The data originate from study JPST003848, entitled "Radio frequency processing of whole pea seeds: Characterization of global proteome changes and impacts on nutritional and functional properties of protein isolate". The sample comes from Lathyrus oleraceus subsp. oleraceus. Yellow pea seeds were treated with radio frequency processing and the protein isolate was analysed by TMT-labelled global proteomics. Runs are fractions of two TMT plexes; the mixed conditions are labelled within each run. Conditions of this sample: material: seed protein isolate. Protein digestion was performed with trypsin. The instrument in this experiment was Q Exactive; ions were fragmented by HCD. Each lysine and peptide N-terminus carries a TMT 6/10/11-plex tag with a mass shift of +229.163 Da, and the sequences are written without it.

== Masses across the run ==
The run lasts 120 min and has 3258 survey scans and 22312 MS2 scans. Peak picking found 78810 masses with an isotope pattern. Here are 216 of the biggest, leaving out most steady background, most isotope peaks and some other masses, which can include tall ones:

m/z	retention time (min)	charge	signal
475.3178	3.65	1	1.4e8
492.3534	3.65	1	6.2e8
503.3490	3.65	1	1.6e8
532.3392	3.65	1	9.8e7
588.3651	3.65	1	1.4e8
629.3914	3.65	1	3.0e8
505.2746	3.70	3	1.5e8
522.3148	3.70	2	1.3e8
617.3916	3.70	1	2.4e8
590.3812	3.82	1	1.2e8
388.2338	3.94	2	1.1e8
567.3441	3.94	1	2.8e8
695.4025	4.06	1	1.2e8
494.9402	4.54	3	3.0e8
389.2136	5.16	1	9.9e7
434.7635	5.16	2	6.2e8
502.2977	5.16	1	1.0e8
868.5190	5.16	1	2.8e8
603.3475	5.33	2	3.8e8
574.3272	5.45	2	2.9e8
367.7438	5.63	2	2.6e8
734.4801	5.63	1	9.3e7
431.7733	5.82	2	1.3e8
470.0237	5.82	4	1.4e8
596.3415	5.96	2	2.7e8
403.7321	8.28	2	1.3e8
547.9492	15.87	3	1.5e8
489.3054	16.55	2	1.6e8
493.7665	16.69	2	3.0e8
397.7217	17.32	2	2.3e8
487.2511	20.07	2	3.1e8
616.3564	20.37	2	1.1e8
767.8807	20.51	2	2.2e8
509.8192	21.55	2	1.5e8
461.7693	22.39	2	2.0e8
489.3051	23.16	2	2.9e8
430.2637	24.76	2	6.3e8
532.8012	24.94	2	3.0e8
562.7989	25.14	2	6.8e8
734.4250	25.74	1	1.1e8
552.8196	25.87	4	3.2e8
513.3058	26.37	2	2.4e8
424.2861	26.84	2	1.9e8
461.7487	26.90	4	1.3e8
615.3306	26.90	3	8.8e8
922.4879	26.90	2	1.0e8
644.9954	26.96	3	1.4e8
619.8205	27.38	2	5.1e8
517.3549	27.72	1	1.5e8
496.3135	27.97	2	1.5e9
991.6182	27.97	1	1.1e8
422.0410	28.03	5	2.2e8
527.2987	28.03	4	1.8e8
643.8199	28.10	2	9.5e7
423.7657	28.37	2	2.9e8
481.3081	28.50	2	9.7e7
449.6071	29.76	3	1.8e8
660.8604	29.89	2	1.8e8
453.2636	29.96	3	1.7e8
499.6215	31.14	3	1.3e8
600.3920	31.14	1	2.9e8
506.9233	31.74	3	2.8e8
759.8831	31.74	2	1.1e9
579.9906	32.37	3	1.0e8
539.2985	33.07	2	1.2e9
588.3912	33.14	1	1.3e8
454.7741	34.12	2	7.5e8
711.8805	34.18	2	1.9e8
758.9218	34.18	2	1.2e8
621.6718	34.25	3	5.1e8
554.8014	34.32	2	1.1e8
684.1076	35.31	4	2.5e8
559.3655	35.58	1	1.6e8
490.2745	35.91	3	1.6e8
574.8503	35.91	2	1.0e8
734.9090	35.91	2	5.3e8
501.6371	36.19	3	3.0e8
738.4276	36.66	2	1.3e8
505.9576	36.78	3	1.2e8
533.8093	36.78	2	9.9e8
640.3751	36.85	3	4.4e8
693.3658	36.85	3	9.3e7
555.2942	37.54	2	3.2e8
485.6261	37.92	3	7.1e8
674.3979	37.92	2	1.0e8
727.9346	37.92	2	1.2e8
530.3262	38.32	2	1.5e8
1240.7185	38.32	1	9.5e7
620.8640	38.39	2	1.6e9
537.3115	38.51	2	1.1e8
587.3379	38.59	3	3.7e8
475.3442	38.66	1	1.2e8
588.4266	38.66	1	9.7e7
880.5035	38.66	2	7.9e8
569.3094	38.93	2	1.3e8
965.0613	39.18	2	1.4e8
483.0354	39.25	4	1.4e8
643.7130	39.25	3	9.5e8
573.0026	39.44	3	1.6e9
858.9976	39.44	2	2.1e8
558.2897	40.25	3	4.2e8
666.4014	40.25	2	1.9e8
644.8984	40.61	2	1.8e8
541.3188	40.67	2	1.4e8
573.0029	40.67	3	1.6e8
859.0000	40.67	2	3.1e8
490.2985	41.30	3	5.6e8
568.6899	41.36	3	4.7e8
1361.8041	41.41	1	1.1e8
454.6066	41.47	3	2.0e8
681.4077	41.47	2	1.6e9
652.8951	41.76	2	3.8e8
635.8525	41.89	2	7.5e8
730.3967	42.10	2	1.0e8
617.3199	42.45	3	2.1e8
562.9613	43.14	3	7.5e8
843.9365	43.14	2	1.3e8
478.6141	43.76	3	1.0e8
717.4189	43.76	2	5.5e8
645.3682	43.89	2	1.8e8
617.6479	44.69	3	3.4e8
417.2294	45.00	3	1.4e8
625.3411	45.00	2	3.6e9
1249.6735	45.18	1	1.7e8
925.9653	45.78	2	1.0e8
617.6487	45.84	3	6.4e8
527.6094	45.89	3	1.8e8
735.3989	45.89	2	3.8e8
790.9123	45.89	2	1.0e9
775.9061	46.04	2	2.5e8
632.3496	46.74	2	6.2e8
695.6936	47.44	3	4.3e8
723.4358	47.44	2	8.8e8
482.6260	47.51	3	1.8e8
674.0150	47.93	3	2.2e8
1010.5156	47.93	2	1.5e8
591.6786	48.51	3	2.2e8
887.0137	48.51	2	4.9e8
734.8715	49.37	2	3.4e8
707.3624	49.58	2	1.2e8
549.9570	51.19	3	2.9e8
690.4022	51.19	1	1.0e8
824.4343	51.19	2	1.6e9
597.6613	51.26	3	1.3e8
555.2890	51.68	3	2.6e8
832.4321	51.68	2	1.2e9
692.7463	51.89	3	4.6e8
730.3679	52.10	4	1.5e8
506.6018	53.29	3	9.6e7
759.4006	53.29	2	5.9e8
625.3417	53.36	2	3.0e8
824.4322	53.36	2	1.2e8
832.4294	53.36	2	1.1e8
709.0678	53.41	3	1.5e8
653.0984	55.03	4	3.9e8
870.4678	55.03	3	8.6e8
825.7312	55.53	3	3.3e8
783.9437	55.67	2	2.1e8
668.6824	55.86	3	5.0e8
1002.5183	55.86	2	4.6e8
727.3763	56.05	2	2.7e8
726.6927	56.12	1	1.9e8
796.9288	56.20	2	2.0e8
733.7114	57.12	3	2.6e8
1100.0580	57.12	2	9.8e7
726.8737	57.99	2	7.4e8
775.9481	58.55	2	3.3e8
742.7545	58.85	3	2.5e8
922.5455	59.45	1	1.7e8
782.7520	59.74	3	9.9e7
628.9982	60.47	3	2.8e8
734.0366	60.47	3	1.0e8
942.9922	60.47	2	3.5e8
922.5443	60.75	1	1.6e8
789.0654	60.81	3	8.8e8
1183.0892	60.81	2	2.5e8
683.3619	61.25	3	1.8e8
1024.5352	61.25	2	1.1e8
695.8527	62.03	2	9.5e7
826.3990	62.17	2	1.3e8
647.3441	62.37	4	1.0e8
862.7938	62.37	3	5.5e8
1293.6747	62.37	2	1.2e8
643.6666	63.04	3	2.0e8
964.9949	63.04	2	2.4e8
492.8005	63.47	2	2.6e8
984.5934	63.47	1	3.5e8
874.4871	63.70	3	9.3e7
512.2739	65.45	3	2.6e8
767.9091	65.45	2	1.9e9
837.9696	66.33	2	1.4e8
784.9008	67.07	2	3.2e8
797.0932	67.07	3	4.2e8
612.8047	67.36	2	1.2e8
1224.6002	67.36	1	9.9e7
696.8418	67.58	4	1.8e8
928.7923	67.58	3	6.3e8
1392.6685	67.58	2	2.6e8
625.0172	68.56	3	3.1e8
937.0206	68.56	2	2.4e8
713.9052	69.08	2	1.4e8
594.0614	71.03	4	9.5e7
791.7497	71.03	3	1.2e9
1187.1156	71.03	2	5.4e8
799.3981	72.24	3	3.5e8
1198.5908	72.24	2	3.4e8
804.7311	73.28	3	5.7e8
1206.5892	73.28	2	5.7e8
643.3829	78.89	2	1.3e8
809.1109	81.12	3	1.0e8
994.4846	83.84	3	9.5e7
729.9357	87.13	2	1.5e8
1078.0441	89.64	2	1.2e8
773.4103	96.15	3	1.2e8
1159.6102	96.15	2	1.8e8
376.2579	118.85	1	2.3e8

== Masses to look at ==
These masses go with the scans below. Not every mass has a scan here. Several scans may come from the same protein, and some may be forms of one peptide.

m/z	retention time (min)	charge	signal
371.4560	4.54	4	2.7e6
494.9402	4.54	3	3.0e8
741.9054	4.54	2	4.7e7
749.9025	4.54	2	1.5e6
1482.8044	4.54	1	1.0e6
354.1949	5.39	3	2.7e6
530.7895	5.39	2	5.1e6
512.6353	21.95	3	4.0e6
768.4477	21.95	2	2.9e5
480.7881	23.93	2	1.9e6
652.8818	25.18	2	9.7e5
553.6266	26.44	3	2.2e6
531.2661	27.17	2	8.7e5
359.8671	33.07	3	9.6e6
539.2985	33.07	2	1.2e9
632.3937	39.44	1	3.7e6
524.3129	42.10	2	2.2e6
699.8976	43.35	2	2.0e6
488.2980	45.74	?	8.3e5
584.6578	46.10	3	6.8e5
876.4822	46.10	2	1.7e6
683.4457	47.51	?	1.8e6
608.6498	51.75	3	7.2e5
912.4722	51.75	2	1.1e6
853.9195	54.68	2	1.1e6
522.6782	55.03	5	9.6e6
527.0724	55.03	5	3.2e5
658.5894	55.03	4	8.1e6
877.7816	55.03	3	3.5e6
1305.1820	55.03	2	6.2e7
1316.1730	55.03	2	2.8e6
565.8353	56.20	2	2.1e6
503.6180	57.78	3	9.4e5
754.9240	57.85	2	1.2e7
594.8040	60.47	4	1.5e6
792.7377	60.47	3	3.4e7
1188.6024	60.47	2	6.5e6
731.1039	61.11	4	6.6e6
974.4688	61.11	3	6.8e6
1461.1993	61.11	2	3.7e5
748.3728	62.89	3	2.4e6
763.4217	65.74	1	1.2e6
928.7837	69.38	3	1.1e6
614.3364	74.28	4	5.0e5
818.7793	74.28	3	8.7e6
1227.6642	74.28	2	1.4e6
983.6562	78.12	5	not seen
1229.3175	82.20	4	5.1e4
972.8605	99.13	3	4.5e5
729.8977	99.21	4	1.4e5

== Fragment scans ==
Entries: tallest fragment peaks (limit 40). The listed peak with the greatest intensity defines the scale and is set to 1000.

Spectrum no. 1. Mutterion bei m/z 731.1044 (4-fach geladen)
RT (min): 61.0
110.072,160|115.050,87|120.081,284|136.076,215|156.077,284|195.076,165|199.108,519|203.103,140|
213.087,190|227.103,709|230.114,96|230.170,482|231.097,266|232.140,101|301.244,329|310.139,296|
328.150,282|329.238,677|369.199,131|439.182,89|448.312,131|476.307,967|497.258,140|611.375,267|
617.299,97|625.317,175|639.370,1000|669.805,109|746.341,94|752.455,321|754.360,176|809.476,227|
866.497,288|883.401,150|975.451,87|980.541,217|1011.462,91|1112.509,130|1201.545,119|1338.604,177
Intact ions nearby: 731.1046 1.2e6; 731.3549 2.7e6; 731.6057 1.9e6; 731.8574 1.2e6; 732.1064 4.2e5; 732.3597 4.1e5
Peptide candidates:
#1 VFYLGGNPETEFPETQEEQQGRH (99%)
From: Legumin J (LEGJ, P05692) (or a close relative)
Peak annotations: [(110.072, "imm. H"), (115.050, "int. GG"), (120.081, "imm. F"), (136.076, "imm. Y"), (156.077, "y1"), (199.108, "int. PE-CO"), (203.103, "int. ET-CO"), (213.087, "int. ET-H2O"), (227.103, "int. PE"), (230.114, "int. TQ"), (230.170, "intact tag"), (231.097, "int. ET"), (301.244, "a1"), (310.139, "int. PET-H2O"), (328.150, "int. PET"), (329.238, "b1"), (369.199, "y3"), (448.312, "a2"), (476.307, "b2"), (497.258, "y4"), (611.375, "a3"), (625.317, "y5"), (639.370, "b3"), (669.805, "y11^2"), (752.455, "b4"), (754.360, "y6"), (809.476, "b5"), (866.497, "b6"), (883.401, "y7"), (980.541, "b7"), (1011.462, "y8"), (1112.509, "y9"), (1338.604, "y11")]

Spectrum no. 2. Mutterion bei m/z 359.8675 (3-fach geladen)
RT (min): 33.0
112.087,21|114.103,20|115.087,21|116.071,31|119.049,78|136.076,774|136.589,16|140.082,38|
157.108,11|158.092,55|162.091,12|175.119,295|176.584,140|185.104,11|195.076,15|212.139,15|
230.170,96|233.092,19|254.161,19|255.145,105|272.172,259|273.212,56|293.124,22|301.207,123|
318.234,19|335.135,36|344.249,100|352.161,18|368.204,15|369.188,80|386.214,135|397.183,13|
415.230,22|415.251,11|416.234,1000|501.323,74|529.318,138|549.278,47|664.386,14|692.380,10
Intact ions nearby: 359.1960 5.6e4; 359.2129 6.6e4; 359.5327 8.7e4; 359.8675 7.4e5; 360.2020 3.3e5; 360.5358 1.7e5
Peptide candidates:
#1 ADLYNPR (99%)
From: Legumin J (LEGJ, P05692) (or a close relative)
Peak annotations: [(112.087, "imm. R-NH3"), (136.076, "imm. Y"), (136.589, "y2^2"), (157.108, "y1-H2O"), (158.092, "y1-NH3"), (175.119, "y1"), (230.170, "intact tag"), (254.161, "y2-H2O"), (255.145, "y2-NH3"), (272.172, "y2"), (273.212, "a1"), (301.207, "b1"), (368.204, "y3-H2O"), (369.188, "y3-NH3"), (386.214, "y3"), (416.234, "b2"), (501.323, "a3"), (529.318, "b3"), (549.278, "y4"), (664.386, "a4"), (692.380, "b4")]

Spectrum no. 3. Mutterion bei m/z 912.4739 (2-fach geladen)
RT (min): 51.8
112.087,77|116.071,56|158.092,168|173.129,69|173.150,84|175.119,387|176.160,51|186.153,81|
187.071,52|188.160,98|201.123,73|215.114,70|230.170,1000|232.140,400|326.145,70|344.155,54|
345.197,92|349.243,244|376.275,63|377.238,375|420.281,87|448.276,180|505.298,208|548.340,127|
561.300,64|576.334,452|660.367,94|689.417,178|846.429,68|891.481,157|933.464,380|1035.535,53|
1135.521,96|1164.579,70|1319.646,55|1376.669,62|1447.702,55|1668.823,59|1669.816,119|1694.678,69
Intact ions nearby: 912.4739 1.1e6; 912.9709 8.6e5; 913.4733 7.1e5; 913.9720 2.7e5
Peptide candidates:
#1 FAGAISDSGEVTVEGR (99%)
From: D-3-phosphoglycerate dehydrogenase (KIW84_065891, A0A9D4WGM7)
Peak annotations: [(112.087, "imm. R-NH3"), (158.092, "y1-NH3"), (173.129, "int. IS-CO"), (175.119, "y1"), (187.071, "int. GE"), (201.123, "int. IS"), (215.114, "y2-NH3"), (230.170, "intact tag"), (232.140, "y2"), (344.155, "y3-NH3"), (349.243, "a1"), (377.238, "b1"), (420.281, "a2"), (448.276, "b2"), (505.298, "b3"), (548.340, "a4"), (561.300, "y5"), (576.334, "b4"), (660.367, "y6"), (689.417, "b5"), (846.429, "y8"), (891.481, "b7"), (933.464, "y9"), (1035.535, "b9"), (1135.521, "y11"), (1164.579, "b10"), (1319.646, "y13"), (1376.669, "y14"), (1447.702, "y15")]

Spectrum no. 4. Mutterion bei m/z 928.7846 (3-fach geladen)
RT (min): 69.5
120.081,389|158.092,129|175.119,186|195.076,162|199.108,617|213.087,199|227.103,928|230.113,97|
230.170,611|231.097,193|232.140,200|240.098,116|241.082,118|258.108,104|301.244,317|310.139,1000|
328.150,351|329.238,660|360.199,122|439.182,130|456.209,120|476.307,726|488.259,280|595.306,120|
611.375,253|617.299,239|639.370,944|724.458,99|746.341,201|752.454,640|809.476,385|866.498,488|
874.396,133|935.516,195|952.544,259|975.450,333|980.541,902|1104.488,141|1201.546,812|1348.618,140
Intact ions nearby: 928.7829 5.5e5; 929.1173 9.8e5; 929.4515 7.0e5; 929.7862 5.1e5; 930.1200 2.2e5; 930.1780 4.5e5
Compared with scan 1, the neutral mass is about 137.06 Da lighter. Recurring here: scan 1's b1, b2, b3, b4, b5, b6 and b7. Moved by the same mass: that scan's y3 to 232.140 (y2 here), y4 to 360.199 (y3 here), y5 to 488.259 (y4 here), y6 to 617.299 (y5 here), y7 to 746.341 (y6 here).
Peptide candidates:
#1 VFYLGGNPETEFPETQEEQQGR (99%)
From: Legumin J (LEGJ, P05692) (or a close relative)
Peak annotations: [(120.081, "imm. F"), (158.092, "y1-NH3"), (175.119, "y1"), (199.108, "int. PE-CO"), (213.087, "int. ET-H2O"), (227.103, "int. PE"), (230.113, "int. TQ"), (230.170, "intact tag"), (231.097, "int. ET"), (232.140, "y2"), (240.098, "int. QE-H2O"), (258.108, "int. QE"), (301.244, "a1"), (310.139, "int. PET-H2O"), (328.150, "int. PET"), (329.238, "b1"), (360.199, "y3"), (456.209, "int. PETQ"), (476.307, "b2"), (488.259, "y4"), (611.375, "a3"), (617.299, "y5"), (639.370, "b3"), (724.458, "a4"), (746.341, "y6"), (752.454, "b4"), (809.476, "b5"), (866.498, "b6"), (874.396, "y7"), (952.544, "a7"), (975.450, "y8"), (980.541, "b7"), (1104.488, "y9"), (1201.546, "y10"), (1348.618, "y11")]

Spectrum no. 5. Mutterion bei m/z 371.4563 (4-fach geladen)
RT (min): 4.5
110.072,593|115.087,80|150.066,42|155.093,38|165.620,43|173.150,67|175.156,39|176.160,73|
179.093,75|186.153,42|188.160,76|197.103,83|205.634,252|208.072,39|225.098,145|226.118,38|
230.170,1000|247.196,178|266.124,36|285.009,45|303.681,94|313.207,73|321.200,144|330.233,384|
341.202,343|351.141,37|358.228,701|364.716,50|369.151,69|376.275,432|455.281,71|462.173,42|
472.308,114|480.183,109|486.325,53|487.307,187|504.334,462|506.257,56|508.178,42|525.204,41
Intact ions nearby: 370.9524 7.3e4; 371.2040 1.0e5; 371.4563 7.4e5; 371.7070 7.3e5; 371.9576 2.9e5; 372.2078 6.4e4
Peptide candidates:
#1 QPQGDSHQK (99%)
From: a variant or close relative of Legumin J (LEGJ, P05692)
Peak annotations: [(110.072, "imm. H"), (197.103, "int. SH-CO"), (225.098, "int. SH"), (226.118, "int. PQ"), (230.170, "intact tag"), (266.124, "int. HQ"), (321.200, "y3^2"), (330.233, "a1"), (358.228, "b1"), (364.716, "y4^2"), (376.275, "y1"), (455.281, "b2"), (486.325, "y2-H2O"), (487.307, "y2-NH3"), (504.334, "y2"), (506.257, "y7-NH3^2")]

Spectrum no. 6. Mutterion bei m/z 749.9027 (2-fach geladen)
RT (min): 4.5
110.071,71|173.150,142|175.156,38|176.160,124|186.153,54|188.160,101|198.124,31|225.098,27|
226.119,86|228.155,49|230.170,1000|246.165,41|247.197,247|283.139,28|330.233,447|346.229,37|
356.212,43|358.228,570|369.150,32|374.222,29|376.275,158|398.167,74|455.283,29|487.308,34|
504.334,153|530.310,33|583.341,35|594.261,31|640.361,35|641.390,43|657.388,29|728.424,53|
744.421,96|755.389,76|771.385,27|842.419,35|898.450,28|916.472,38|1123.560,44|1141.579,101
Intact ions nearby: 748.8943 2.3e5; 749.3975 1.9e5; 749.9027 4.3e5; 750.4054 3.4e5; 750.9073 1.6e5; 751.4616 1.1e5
Compared with scan 5, the neutral mass is about 15.99 Da heavier. Recurring here: scan 5's b1, b2, y1 and y2.
Peptide candidates:
#1 QPQGDSH(ox)QK (75%)
From: a variant or close relative of Legumin J (LEGJ, P05692), if the peptide is right
Peak annotations: [(110.071, "imm. H"), (198.124, "int. PQ-CO"), (226.119, "int. PQ"), (230.170, "intact tag"), (283.139, "int. PQG"), (330.233, "a1"), (358.228, "b1"), (369.150, "int. SH(ox)Q"), (376.275, "y1"), (398.167, "int. PQGD"), (455.283, "b2"), (487.308, "y2-NH3"), (504.334, "y2"), (583.341, "b3"), (640.361, "b4"), (657.388, "y3"), (744.421, "y4"), (755.389, "b5"), (842.419, "b6"), (898.450, "y6-H2O"), (916.472, "y6"), (1123.560, "y8-H2O"), (1141.579, "y8")]

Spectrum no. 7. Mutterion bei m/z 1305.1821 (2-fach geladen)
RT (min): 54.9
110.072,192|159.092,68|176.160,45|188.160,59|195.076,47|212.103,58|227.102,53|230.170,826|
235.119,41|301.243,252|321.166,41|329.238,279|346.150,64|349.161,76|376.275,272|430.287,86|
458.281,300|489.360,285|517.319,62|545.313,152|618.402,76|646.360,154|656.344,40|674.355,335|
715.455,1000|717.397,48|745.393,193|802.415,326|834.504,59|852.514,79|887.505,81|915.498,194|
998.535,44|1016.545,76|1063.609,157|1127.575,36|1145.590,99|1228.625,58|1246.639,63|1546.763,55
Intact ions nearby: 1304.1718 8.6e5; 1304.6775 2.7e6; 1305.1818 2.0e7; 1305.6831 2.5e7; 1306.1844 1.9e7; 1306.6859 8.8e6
Peptide candidates:
#1 VESEAGLTETWNPNHPELK (99%)
From: Legumin J (LEGJ, P05692)
Peak annotations: [(110.072, "imm. H"), (159.092, "imm. W"), (212.103, "int. NP"), (227.102, "int. PE"), (230.170, "intact tag"), (235.119, "int. HP"), (301.243, "a1"), (329.238, "b1"), (349.161, "int. PNH"), (376.275, "y1"), (430.287, "a2"), (458.281, "b2"), (489.360, "y2"), (517.319, "a3"), (545.313, "b3"), (618.402, "y3"), (646.360, "a4"), (656.344, "b4-H2O"), (674.355, "b4"), (715.455, "y4"), (717.397, "a5"), (745.393, "b5"), (802.415, "b6"), (834.504, "y5-H2O"), (852.514, "y5"), (887.505, "a7"), (915.498, "b7"), (998.535, "b8-H2O"), (1016.545, "b8"), (1063.609, "y7"), (1127.575, "b9-H2O"), (1145.590, "b9"), (1228.625, "b10-H2O"), (1246.639, "b10"), (1546.763, "b12")]

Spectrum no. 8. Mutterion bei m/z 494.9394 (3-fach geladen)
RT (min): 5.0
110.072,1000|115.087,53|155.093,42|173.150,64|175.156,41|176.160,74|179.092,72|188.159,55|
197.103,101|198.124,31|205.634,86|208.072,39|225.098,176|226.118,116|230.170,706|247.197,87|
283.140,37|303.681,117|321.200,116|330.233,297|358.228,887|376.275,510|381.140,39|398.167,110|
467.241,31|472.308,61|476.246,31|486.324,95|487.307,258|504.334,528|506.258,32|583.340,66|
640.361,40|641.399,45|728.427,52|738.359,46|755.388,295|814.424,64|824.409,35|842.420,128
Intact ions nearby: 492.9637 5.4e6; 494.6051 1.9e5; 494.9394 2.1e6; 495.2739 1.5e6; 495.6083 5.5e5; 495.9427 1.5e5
Same neutral mass as scan 5, in a different charge state and at about the same time. Shared peaks include scan 5's b1, y1, y2 and y3^2.
Peptide candidates:
#1 QPQGDSHQK (99%)
From: a variant or close relative of Legumin J (LEGJ, P05692)
Peak annotations: [(110.072, "imm. H"), (197.103, "int. SH-CO"), (198.124, "int. PQ-CO"), (225.098, "int. SH"), (226.118, "int. PQ"), (230.170, "intact tag"), (283.140, "int. PQG"), (321.200, "y3^2"), (330.233, "a1"), (358.228, "b1"), (376.275, "y1"), (398.167, "int. PQGD"), (486.324, "y2-H2O"), (487.307, "y2-NH3"), (504.334, "y2"), (506.258, "y7-NH3^2"), (583.340, "b3"), (640.361, "b4"), (641.399, "y3"), (728.427, "y4"), (738.359, "b5-NH3"), (755.388, "b5"), (814.424, "a6"), (824.409, "b6-H2O"), (842.420, "b6")]

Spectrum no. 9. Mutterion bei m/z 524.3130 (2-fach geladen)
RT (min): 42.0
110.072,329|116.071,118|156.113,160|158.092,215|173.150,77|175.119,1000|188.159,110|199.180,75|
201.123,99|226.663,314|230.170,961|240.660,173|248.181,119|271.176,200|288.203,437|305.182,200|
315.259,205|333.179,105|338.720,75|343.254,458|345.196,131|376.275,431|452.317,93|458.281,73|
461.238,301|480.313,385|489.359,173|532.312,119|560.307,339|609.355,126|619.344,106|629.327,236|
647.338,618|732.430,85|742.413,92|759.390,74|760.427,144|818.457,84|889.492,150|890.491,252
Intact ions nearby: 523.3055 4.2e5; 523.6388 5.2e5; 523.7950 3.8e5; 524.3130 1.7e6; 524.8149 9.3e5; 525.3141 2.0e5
Peptide candidates:
#1 CAGVSLIR (99%)
From: Legumin J (LEGJ, P05692)
Peak annotations: [(158.092, "y1-NH3"), (175.119, "y1"), (201.123, "int. SL"), (230.170, "intact tag"), (271.176, "y2-NH3"), (288.203, "y2"), (305.182, "a1"), (333.179, "b1"), (461.238, "b3"), (532.312, "a4"), (560.307, "b4"), (619.344, "a5"), (629.327, "b5-H2O"), (647.338, "b5"), (732.430, "a6"), (742.413, "b6-H2O"), (760.427, "b6")]

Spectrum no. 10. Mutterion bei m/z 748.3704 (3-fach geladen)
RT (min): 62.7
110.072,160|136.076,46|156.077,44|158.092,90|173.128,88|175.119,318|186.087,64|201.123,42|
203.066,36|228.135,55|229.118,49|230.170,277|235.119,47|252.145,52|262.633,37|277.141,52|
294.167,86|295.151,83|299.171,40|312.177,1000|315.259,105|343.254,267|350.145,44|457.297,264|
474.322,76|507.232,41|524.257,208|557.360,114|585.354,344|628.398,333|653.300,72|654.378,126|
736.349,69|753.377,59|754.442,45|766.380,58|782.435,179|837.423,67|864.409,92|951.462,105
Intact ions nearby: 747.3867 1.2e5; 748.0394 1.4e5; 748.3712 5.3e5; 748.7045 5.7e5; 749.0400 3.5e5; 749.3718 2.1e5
Peptide candidates:
#1 LNQC(triox)QLDSINALEPDHR (90%)
From: Legumin J (LEGJ, P05692)
Peak annotations: [(110.072, "imm. H"), (158.092, "y1-NH3"), (173.128, "int. SI-CO"), (175.119, "y1"), (186.087, "int. NA"), (201.123, "int. SI"), (203.066, "int. DS"), (228.135, "int. IN"), (229.118, "int. LD"), (230.170, "intact tag"), (262.633, "y4^2"), (294.167, "y2-H2O"), (295.151, "y2-NH3"), (299.171, "int. INA"), (312.177, "y2"), (315.259, "a1"), (343.254, "b1"), (350.145, "int. PDH"), (457.297, "b2"), (507.232, "y4-NH3"), (524.257, "y4"), (557.360, "a3"), (585.354, "b3"), (653.300, "y5"), (736.349, "b4"), (766.380, "y6"), (837.423, "y7"), (864.409, "b5"), (951.462, "y8")]

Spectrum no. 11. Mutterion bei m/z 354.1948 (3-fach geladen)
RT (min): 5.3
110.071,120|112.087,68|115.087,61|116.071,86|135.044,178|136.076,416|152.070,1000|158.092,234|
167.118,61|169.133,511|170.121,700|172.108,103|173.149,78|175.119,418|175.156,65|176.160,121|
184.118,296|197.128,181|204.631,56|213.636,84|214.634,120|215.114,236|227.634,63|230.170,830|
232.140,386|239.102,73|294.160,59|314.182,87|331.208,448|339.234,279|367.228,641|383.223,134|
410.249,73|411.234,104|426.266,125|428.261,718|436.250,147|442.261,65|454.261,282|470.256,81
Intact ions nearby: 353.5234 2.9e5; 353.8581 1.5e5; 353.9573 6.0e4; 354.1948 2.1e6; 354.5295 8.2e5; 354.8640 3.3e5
Peptide candidates: unassigned

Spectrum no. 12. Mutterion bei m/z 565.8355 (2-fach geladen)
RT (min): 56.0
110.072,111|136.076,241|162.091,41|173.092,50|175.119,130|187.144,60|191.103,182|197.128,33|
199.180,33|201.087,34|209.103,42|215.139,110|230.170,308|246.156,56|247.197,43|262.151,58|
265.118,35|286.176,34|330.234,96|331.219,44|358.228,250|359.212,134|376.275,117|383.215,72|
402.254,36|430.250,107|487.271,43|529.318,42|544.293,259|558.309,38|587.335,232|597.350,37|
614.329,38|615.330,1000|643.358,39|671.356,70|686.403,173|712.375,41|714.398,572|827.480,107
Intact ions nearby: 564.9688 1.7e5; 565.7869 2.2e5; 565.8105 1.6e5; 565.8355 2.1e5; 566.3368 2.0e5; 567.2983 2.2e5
Peptide candidates:
#1 EAGGAVILTA (75%)
#2 EAGGAVLLTA (25%)
From: 60S ribosomal protein L27a-3 (KIW84_053421, A0A9D4WSY8)
Peak annotations under the best match: [(173.092, "y2-H2O"), (187.144, "int. LT-CO"), (191.103, "y2"), (197.128, "int. LT-H2O"), (215.139, "int. LT"), (230.170, "intact tag"), (286.176, "y3-H2O"), (331.219, "a1"), (359.212, "b1"), (402.254, "a2"), (430.250, "b2"), (487.271, "b3"), (544.293, "b4"), (587.335, "a5"), (615.330, "b5"), (686.403, "a6"), (714.398, "b6"), (827.480, "b7")]

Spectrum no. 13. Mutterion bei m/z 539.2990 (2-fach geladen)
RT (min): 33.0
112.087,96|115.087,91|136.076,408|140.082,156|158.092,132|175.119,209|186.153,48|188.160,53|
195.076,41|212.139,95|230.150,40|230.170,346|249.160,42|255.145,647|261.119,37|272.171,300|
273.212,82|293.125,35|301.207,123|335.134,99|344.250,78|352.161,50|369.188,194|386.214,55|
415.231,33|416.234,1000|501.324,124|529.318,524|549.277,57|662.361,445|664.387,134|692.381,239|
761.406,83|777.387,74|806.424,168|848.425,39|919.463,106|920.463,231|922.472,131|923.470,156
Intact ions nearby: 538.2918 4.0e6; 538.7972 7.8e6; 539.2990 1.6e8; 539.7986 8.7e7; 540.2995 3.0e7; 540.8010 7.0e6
The same neutral mass as scan 2, at another charge and at about the same time. The peaks in common include that scan's b1, b2, b3, b4, y1, y2, y3 and y4.
Peptide candidates:
#1 ADLYNPR (99%)
From: Legumin J (LEGJ, P05692) (or a close relative)
Peak annotations: [(112.087, "imm. R-NH3"), (136.076, "imm. Y"), (158.092, "y1-NH3"), (175.119, "y1"), (230.170, "intact tag"), (255.145, "y2-NH3"), (272.171, "y2"), (273.212, "a1"), (301.207, "b1"), (369.188, "y3-NH3"), (386.214, "y3"), (416.234, "b2"), (501.324, "a3"), (529.318, "b3"), (549.277, "y4"), (662.361, "y5"), (664.387, "a4"), (692.381, "b4"), (777.387, "y6"), (806.424, "b5")]

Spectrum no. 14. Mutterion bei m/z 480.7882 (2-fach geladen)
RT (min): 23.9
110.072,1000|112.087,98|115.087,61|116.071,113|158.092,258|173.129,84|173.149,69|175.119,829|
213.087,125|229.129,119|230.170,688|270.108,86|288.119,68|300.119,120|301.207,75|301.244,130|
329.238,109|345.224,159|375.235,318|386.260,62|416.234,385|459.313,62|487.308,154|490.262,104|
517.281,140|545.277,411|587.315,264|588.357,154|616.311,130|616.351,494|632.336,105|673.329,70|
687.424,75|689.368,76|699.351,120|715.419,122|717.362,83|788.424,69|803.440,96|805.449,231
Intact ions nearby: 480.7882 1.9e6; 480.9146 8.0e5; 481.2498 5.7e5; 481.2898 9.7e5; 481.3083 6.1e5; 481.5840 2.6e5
Peptide candidates:
#1 VGTEVAR (98%)
From: D-3-phosphoglycerate dehydrogenase (KIW84_065891, A0A9D4WGM7)
Peak annotations: [(112.087, "imm. R-NH3"), (158.092, "y1-NH3"), (175.119, "y1"), (229.129, "y2-NH3"), (230.170, "intact tag"), (270.108, "int. GTE-H2O"), (288.119, "int. GTE"), (301.244, "a1"), (329.238, "b1"), (345.224, "y3"), (386.260, "b2"), (459.313, "a3"), (487.308, "b3"), (588.357, "a4"), (616.351, "b4"), (632.336, "y6"), (687.424, "a5"), (715.419, "b5")]

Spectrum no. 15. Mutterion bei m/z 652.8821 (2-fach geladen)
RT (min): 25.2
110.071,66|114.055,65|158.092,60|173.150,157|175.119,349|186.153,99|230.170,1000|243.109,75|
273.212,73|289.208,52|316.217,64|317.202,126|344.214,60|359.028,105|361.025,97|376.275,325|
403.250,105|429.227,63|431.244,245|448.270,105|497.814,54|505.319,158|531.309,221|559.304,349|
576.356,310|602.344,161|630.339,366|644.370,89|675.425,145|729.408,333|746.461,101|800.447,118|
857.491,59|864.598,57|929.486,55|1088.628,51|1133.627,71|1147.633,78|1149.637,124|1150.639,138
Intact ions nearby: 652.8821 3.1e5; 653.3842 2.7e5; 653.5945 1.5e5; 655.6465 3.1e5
Peptide candidates:
#1 SNQAVAEK (99%)
From: Alpha-glucan water dikinase 1 (KIW84_043385, A0A9D4XFA3)
Peak annotations: [(230.170, "intact tag"), (243.109, "int. NQ"), (289.208, "a1"), (317.202, "b1"), (376.275, "y1"), (403.250, "a2"), (431.244, "b2"), (505.319, "y2"), (531.309, "a3"), (559.304, "b3"), (576.356, "y3"), (602.344, "a4"), (630.339, "b4"), (644.370, "prec-NH3^2"), (675.425, "y4"), (729.408, "b5"), (746.461, "y5"), (800.447, "b6"), (857.491, "y6-NH3"), (929.486, "b7")]

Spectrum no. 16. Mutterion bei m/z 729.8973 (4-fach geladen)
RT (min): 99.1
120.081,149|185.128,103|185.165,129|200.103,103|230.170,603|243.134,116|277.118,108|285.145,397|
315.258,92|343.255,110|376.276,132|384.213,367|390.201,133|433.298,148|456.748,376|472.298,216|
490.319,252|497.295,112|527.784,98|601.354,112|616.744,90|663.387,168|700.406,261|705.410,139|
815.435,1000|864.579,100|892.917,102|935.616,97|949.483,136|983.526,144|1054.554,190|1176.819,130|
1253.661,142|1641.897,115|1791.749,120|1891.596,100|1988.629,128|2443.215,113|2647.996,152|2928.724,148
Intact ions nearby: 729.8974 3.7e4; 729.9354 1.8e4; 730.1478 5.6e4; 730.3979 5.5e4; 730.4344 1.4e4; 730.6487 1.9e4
Peptide candidates:
#1 IEIDDPAAQAIEFLVIDESQNK (99%)
From: Alpha-glucan water dikinase 1 (KIW84_043385, A0A9D4XFA3)
Peak annotations: [(120.081, "imm. F"), (185.128, "int. AI"), (200.103, "int. AQ"), (230.170, "intact tag"), (243.134, "int. EI"), (277.118, "int. EF"), (315.258, "a1"), (343.255, "b1"), (376.276, "y1"), (390.201, "int. IEF"), (472.298, "b2"), (490.319, "y2"), (601.354, "y3-NH3"), (700.406, "b4"), (705.410, "y4"), (815.435, "b5"), (949.483, "y6"), (983.526, "b7"), (1054.554, "b8"), (1253.661, "b10")]

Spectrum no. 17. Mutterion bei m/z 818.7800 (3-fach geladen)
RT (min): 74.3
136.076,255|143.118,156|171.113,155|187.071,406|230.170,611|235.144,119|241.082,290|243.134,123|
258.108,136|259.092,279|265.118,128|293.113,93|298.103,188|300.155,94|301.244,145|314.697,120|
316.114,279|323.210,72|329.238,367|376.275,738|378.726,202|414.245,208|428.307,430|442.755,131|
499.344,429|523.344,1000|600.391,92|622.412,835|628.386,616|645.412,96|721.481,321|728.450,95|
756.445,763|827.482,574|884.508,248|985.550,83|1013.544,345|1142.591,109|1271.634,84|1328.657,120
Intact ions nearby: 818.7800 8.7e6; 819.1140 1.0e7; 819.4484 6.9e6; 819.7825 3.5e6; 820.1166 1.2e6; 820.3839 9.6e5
Peptide candidates:
#1 VVAEQAGEEEGLEYVVFK (99%)
From: Legumin J (LEGJ, P05692) (or a close relative)
Peak annotations: [(136.076, "imm. Y"), (143.118, "int. VA-CO"), (171.113, "int. VA"), (187.071, "int. GE"), (230.170, "intact tag"), (241.082, "int. EE-H2O"), (243.134, "int. LE"), (258.108, "int. EQ"), (259.092, "int. EE"), (265.118, "int. EY-CO"), (293.113, "int. EY"), (298.103, "int. GEE-H2O"), (300.155, "int. VAE"), (301.244, "a1"), (316.114, "int. GEE"), (329.238, "b1"), (376.275, "y1"), (428.307, "b2"), (499.344, "b3"), (523.344, "y2"), (600.391, "a4"), (622.412, "y3"), (628.386, "b4"), (721.481, "y4"), (728.450, "a5"), (756.445, "b5"), (827.482, "b6"), (884.508, "b7"), (985.550, "a8"), (1013.544, "b8"), (1142.591, "b9"), (1271.634, "b10"), (1328.657, "b11")]

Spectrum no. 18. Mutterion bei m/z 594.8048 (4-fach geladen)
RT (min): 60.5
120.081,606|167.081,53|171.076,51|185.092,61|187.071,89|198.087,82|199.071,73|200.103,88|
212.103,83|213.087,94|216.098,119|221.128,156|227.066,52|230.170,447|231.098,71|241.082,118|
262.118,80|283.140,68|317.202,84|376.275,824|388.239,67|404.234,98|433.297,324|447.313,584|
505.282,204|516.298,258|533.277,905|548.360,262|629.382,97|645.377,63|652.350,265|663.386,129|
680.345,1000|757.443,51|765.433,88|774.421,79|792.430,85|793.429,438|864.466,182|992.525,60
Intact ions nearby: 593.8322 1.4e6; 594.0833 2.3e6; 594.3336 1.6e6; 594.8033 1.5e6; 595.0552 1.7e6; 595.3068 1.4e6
Peptide candidates:
#1 SSEFLAQTFNTEEDTAK (99%)
From: Legumin J (LEGJ, P05692) (or a close relative)
Peak annotations: [(120.081, "imm. F"), (198.087, "int. NT-H2O"), (200.103, "int. AQ"), (213.087, "int. TE-H2O"), (216.098, "int. NT"), (230.170, "intact tag"), (231.098, "int. TE"), (262.118, "int. FN"), (317.202, "b1"), (376.275, "y1"), (404.234, "b2"), (447.313, "y2"), (505.282, "a3"), (533.277, "b3"), (548.360, "y3"), (645.377, "y4-H2O"), (652.350, "a4"), (663.386, "y4"), (680.345, "b4"), (765.433, "a5"), (774.421, "y5-H2O"), (792.430, "y5"), (793.429, "b5"), (864.466, "b6"), (992.525, "b7")]

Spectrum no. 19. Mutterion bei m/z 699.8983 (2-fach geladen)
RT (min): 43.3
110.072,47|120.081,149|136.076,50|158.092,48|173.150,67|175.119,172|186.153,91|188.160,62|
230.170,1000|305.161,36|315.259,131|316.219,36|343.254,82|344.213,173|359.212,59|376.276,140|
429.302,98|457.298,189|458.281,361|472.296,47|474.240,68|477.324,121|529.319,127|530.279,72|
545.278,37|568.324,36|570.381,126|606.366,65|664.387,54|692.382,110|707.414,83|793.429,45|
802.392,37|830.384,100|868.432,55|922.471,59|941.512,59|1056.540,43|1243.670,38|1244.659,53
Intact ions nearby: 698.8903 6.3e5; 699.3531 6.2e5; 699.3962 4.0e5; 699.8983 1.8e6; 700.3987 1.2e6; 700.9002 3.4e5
Peptide candidates:
#1 IDAYTETK (99%)
From: glutathione transferase (GST, Q76KW1)
Peak annotations: [(136.076, "imm. Y"), (230.170, "intact tag"), (315.259, "a1"), (343.254, "b1"), (376.276, "y1"), (458.281, "b2"), (477.324, "y2"), (529.319, "b3"), (606.366, "y3"), (664.387, "a4"), (692.382, "b4"), (707.414, "y4"), (793.429, "b5"), (922.471, "b6"), (941.512, "y6"), (1056.540, "y7")]
Probably mixed in: GQDGNEVFFR (2+), giving y1 175.119, b3 530.279, y4 568.324, b6 830.384, y7 868.432

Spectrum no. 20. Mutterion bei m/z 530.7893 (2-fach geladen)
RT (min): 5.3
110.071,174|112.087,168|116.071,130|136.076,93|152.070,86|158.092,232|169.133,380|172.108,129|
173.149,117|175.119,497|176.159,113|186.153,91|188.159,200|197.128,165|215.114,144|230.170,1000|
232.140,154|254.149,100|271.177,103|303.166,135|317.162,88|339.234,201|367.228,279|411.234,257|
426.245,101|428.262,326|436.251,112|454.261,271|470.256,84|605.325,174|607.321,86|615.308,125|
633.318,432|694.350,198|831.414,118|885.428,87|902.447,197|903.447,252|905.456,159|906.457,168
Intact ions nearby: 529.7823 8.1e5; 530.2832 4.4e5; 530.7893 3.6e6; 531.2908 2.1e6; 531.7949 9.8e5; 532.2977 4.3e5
Peptide candidates: no confident match

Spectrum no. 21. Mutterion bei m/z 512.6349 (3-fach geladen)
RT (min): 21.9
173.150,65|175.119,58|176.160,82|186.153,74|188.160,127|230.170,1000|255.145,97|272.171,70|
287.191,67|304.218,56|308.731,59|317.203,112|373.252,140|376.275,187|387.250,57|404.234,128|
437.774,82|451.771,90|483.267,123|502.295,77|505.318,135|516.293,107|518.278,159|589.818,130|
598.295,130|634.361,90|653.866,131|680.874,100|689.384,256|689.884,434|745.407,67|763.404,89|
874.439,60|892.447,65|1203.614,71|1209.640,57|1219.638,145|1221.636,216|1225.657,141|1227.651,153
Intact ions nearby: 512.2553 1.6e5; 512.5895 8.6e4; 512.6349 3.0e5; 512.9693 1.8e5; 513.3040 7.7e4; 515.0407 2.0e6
Peptide candidates:
#1 GKEEEEK (99%)
From: Legumin J (LEGJ, P05692)
Peak annotations: [(230.170, "intact tag"), (287.191, "b1"), (376.275, "y1"), (387.250, "b3^2"), (451.771, "b4^2"), (505.318, "y2"), (516.293, "b5^2"), (634.361, "y3"), (763.404, "y4"), (874.439, "y5-H2O"), (892.447, "y5")]

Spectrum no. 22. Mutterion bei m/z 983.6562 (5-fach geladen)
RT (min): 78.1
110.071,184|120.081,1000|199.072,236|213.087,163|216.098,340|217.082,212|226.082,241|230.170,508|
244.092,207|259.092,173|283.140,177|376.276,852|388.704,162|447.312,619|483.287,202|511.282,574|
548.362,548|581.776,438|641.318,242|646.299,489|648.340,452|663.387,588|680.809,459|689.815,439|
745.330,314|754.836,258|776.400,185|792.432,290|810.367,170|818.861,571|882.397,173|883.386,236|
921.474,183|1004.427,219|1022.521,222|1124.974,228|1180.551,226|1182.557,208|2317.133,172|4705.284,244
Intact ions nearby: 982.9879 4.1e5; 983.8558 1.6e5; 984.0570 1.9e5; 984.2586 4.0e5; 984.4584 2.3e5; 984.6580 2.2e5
Compared with scan 18, the neutral mass is about 2538.05 Da heavier. Recurring here: scan 18's y1, y2, y3, y4 and y5.
Peptide candidates:
#1 SGHHQQQEESEEQNEGNSVLSGFSSEFLAQTFNTEEDTAK (90%)
From: a variant or close relative of Legumin J (LEGJ, P05692)
Peak annotations: [(110.071, "imm. H"), (120.081, "imm. F"), (199.072, "int. ES-H2O"), (216.098, "int. NT"), (217.082, "int. ES"), (226.082, "int. NE-H2O"), (230.170, "intact tag"), (244.092, "int. NE"), (259.092, "int. EE"), (376.276, "y1"), (388.704, "b5^2"), (447.312, "y2"), (483.287, "a3"), (511.282, "b3"), (548.362, "y3"), (648.340, "b4"), (663.387, "y4"), (680.809, "b10-NH3^2"), (745.330, "b11-NH3^2"), (776.400, "b5"), (792.432, "y5"), (882.397, "b13^2"), (921.474, "y6"), (1022.521, "y7")]

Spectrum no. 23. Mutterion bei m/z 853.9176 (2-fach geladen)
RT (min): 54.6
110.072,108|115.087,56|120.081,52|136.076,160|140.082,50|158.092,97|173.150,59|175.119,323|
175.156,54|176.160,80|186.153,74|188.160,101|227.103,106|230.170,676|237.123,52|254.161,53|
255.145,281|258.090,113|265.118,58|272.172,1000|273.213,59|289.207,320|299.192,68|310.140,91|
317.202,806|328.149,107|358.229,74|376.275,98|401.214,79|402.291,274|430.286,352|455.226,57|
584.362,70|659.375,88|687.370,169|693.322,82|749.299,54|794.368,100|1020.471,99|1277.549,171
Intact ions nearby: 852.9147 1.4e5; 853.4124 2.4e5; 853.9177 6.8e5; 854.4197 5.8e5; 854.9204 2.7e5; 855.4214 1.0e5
Peptide candidates:
#1 SLPGCPETYEEPR (99%)
From: a variant or close relative of Legumin J (LEGJ, P05692)
Peak annotations: [(136.076, "imm. Y"), (158.092, "y1-NH3"), (175.119, "y1"), (227.103, "int. PE"), (230.170, "intact tag"), (237.123, "int. TY-CO"), (254.161, "y2-H2O"), (255.145, "y2-NH3"), (258.090, "int. PGC"), (265.118, "int. TY"), (272.172, "y2"), (289.207, "a1"), (310.140, "int. PET-H2O"), (317.202, "b1"), (328.149, "int. PET"), (401.214, "y3"), (402.291, "a2"), (430.286, "b2"), (584.362, "b4"), (659.375, "a5"), (687.370, "b5"), (693.322, "y5"), (749.299, "int. PETYEE"), (794.368, "y6"), (1020.471, "y8"), (1277.549, "y11")]

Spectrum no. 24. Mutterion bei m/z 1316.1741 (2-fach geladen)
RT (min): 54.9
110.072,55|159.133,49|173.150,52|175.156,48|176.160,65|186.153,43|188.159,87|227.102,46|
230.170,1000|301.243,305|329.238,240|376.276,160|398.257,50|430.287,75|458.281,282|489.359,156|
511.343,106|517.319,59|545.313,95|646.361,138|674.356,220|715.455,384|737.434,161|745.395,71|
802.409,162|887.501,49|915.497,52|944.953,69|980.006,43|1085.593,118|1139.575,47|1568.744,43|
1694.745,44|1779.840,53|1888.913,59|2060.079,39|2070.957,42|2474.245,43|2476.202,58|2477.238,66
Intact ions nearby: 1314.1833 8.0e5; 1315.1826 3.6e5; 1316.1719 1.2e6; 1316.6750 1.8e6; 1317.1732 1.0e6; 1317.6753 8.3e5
Against scan 7, this peptide measures about 21.98 Da heavier. The peaks in common include scan 7's b3, b4, b5, b6, b7, y1, y2 and y4. Moved by the same mass: scan 7's b12 to 1568.744.
Peptide candidates:
#1 VESEAGLTETWNPNHPELK and a sodium ion in place of a proton (+21.982 Da), position not fixed by the fragments (90%)
From: Legumin J (LEGJ, P05692)
Peak annotations: [(110.072, "imm. H"), (227.102, "int. PE"), (230.170, "intact tag"), (301.243, "a1"), (329.238, "b1"), (376.276, "y1"), (430.287, "a2"), (458.281, "b2"), (489.359, "y2"), (517.319, "a3"), (545.313, "b3"), (646.361, "a4"), (674.356, "b4"), (715.455, "y4"), (745.395, "b5"), (802.409, "b6"), (887.501, "a7"), (915.497, "b7"), (1568.744, "b12"), (1779.840, "b14")]

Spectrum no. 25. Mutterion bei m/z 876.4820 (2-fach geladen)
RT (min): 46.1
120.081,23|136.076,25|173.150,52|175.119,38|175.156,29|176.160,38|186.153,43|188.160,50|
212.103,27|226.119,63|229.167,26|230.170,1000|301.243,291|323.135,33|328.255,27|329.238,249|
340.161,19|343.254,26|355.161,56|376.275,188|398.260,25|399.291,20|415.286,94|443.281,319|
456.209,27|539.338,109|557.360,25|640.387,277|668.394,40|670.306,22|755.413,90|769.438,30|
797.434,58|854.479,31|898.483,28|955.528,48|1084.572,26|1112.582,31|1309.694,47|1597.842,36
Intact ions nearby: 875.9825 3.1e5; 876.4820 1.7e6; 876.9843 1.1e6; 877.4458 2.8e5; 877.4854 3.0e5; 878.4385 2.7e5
Peptide candidates:
#1 VNPQETVDTYK (99%)
From: glutathione transferase (GST, Q76KW1)
Peak annotations: [(136.076, "imm. Y"), (212.103, "int. NP"), (226.119, "int. PQ"), (230.170, "intact tag"), (301.243, "a1"), (329.238, "b1"), (340.161, "int. NPQ"), (355.161, "int. PQE"), (376.275, "y1"), (415.286, "a2"), (443.281, "b2"), (456.209, "int. PQET"), (539.338, "y2"), (640.387, "y3"), (668.394, "b4"), (670.306, "int. PQETVD"), (755.413, "y4"), (769.438, "a5"), (797.434, "b5"), (854.479, "y5"), (898.483, "b6"), (955.528, "y6"), (1084.572, "y7"), (1112.582, "b8"), (1309.694, "y9")]

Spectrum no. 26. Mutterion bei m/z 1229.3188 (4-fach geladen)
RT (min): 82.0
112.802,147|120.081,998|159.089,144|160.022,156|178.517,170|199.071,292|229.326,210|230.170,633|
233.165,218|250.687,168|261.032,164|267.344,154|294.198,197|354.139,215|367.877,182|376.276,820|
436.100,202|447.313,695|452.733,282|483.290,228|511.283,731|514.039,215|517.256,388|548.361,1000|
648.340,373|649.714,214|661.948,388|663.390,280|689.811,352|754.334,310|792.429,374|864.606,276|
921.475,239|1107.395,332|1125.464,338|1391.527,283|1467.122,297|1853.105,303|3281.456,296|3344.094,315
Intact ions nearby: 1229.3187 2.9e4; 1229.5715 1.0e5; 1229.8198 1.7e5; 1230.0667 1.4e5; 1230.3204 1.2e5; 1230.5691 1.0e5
Same neutral mass as scan 22, in a different charge state, but 4 min later. The peaks in common include scan 22's b3, b4, y1, y2, y3, y4, y5 and y6.
Peptide candidates:
#1 SGHHQQQEESEEQNEGNSVLSGFSSEFLAQTFNTEEDTAK (60%)
From: a variant or close relative of Legumin J (LEGJ, P05692), if the peptide is right
Peak annotations: [(120.081, "imm. F"), (230.170, "intact tag"), (376.276, "y1"), (447.313, "y2"), (452.733, "b6^2"), (483.290, "a3"), (511.283, "b3"), (548.361, "y3"), (648.340, "b4"), (663.390, "y4"), (792.429, "y5"), (921.475, "y6")]

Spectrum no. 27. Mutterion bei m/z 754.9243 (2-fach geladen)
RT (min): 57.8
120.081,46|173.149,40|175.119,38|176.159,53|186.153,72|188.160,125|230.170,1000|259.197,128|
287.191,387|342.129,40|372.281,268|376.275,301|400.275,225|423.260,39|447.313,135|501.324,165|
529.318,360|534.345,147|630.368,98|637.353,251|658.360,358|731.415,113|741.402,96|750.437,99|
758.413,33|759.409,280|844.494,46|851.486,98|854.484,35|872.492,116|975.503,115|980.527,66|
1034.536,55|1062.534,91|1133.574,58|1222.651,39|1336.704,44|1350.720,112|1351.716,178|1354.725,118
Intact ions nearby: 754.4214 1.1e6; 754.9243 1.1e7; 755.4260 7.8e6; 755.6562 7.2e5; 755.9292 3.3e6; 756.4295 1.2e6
Peptide candidates:
#1 GLEETICSAK (99%)
From: Legumin J (LEGJ, P05692) (or a close relative)
Peak annotations: [(230.170, "intact tag"), (259.197, "a1"), (287.191, "b1"), (372.281, "a2"), (376.275, "y1"), (400.275, "b2"), (447.313, "y2"), (501.324, "a3"), (529.318, "b3"), (534.345, "y3"), (630.368, "a4"), (637.353, "y4"), (658.360, "b4"), (731.415, "a5"), (741.402, "b5-H2O"), (750.437, "y5"), (759.409, "b5"), (844.494, "a6"), (851.486, "y6"), (854.484, "b6-H2O"), (872.492, "b6"), (975.503, "b7"), (980.527, "y7"), (1034.536, "a8"), (1062.534, "b8"), (1133.574, "b9"), (1222.651, "y9")]

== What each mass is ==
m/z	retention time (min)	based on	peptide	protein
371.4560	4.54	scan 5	QPQGDSHQK	a variant or close relative of LEGJ
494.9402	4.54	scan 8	QPQGDSHQK	a variant or close relative of LEGJ
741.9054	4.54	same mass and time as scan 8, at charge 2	QPQGDSHQK	a variant or close relative of LEGJ
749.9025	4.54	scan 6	QPQGDSH(ox)QK (uncertain)	a variant or close relative of LEGJ, if the peptide is right
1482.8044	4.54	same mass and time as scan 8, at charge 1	QPQGDSHQK	a variant or close relative of LEGJ
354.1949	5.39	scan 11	unknown	-
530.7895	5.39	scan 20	unknown	-
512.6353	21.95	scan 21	GKEEEEK	LEGJ
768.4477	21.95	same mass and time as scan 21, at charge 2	GKEEEEK	LEGJ
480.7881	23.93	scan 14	VGTEVAR	D-3-phosphoglycerate dehydrogenase (A0A9D4WGM7)
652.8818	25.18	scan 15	SNQAVAEK	Alpha-glucan water dikinase 1 (A0A9D4XFA3)
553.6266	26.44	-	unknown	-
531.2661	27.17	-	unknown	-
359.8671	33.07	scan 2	ADLYNPR	LEGJ (or a close relative)
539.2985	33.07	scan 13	ADLYNPR	LEGJ (or a close relative)
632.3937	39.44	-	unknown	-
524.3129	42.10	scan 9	CAGVSLIR	LEGJ
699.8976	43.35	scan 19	IDAYTETK	GST
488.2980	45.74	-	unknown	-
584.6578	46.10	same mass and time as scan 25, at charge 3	VNPQETVDTYK	GST
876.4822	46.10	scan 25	VNPQETVDTYK	GST
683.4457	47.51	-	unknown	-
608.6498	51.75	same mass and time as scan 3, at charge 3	FAGAISDSGEVTVEGR	D-3-phosphoglycerate dehydrogenase (A0A9D4WGM7)
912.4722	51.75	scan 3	FAGAISDSGEVTVEGR	D-3-phosphoglycerate dehydrogenase (A0A9D4WGM7)
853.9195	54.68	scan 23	SLPGCPETYEEPR	a variant or close relative of LEGJ
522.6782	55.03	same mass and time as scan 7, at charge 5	VESEAGLTETWNPNHPELK	LEGJ
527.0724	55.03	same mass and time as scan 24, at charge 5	VESEAGLTETWNPNHPELK and a sodium ion in place of a proton (+21.982 Da), position not fixed by the fragments	LEGJ
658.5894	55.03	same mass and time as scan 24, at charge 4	VESEAGLTETWNPNHPELK with a sodium ion in place of a proton (+21.982 Da) (unlocalised)	LEGJ
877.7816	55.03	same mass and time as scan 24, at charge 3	VESEAGLTETWNPNHPELK, carrying a sodium ion in place of a proton (+21.982 Da) at an undetermined site	LEGJ
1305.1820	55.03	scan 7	VESEAGLTETWNPNHPELK	LEGJ
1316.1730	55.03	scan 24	VESEAGLTETWNPNHPELK with a sodium ion in place of a proton (+21.982 Da) (unlocalised)	LEGJ
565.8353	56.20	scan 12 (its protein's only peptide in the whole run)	EAGGAVILTA (I or L uncertain)	60S ribosomal protein L27a-3 (A0A9D4WSY8) (rests on one peptide)
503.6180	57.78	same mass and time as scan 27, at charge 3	GLEETICSAK	LEGJ (or a close relative)
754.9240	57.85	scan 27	GLEETICSAK	LEGJ (or a close relative)
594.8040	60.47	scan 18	SSEFLAQTFNTEEDTAK	LEGJ (or a close relative)
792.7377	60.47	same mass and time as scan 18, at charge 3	SSEFLAQTFNTEEDTAK	LEGJ (or a close relative)
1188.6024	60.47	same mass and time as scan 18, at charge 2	SSEFLAQTFNTEEDTAK	LEGJ (or a close relative)
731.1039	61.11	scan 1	VFYLGGNPETEFPETQEEQQGRH	LEGJ (or a close relative)
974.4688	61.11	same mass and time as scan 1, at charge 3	VFYLGGNPETEFPETQEEQQGRH	LEGJ (or a close relative)
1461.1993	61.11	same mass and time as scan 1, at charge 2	VFYLGGNPETEFPETQEEQQGRH	LEGJ (or a close relative)
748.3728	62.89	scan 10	LNQC(triox)QLDSINALEPDHR	LEGJ
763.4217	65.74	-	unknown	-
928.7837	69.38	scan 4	VFYLGGNPETEFPETQEEQQGR	LEGJ (or a close relative)
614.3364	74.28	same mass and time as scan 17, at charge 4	VVAEQAGEEEGLEYVVFK	LEGJ (or a close relative)
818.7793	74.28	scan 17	VVAEQAGEEEGLEYVVFK	LEGJ (or a close relative)
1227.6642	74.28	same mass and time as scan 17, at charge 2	VVAEQAGEEEGLEYVVFK	LEGJ (or a close relative)
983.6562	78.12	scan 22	SGHHQQQEESEEQNEGNSVLSGFSSEFLAQTFNTEEDTAK	a variant or close relative of LEGJ
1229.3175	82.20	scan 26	SGHHQQQEESEEQNEGNSVLSGFSSEFLAQTFNTEEDTAK (uncertain)	a variant or close relative of LEGJ, if the peptide is right
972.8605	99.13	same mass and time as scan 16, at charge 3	IEIDDPAAQAIEFLVIDESQNK	Alpha-glucan water dikinase 1 (A0A9D4XFA3)
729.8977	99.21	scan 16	IEIDDPAAQAIEFLVIDESQNK	Alpha-glucan water dikinase 1 (A0A9D4XFA3)

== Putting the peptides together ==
- Scans 1, 2, 4, 5, 7, 8, 9, 10, 13, 17, 18, 21, 22, 23, 24 and 27: 13 peptides of Legumin J (LEGJ, P05692) or of its close relatives. Scans 6 and 26 may belong here too.
- Scans 3 and 14: 2 peptides of D-3-phosphoglycerate dehydrogenase (KIW84_065891, A0A9D4WGM7). These scans cover residues 200-206 and 481-496 of its 592 residues.
- Scans 15 and 16: 2 peptides of Alpha-glucan water dikinase 1 (KIW84_043385, A0A9D4XFA3). These scans cover residues 170-191 and 1213-1220 of its 1480 residues.
- Scans 19 and 25: 2 peptides of glutathione transferase (GST, Q76KW1). These scans cover residues 209-227 of its 234 residues.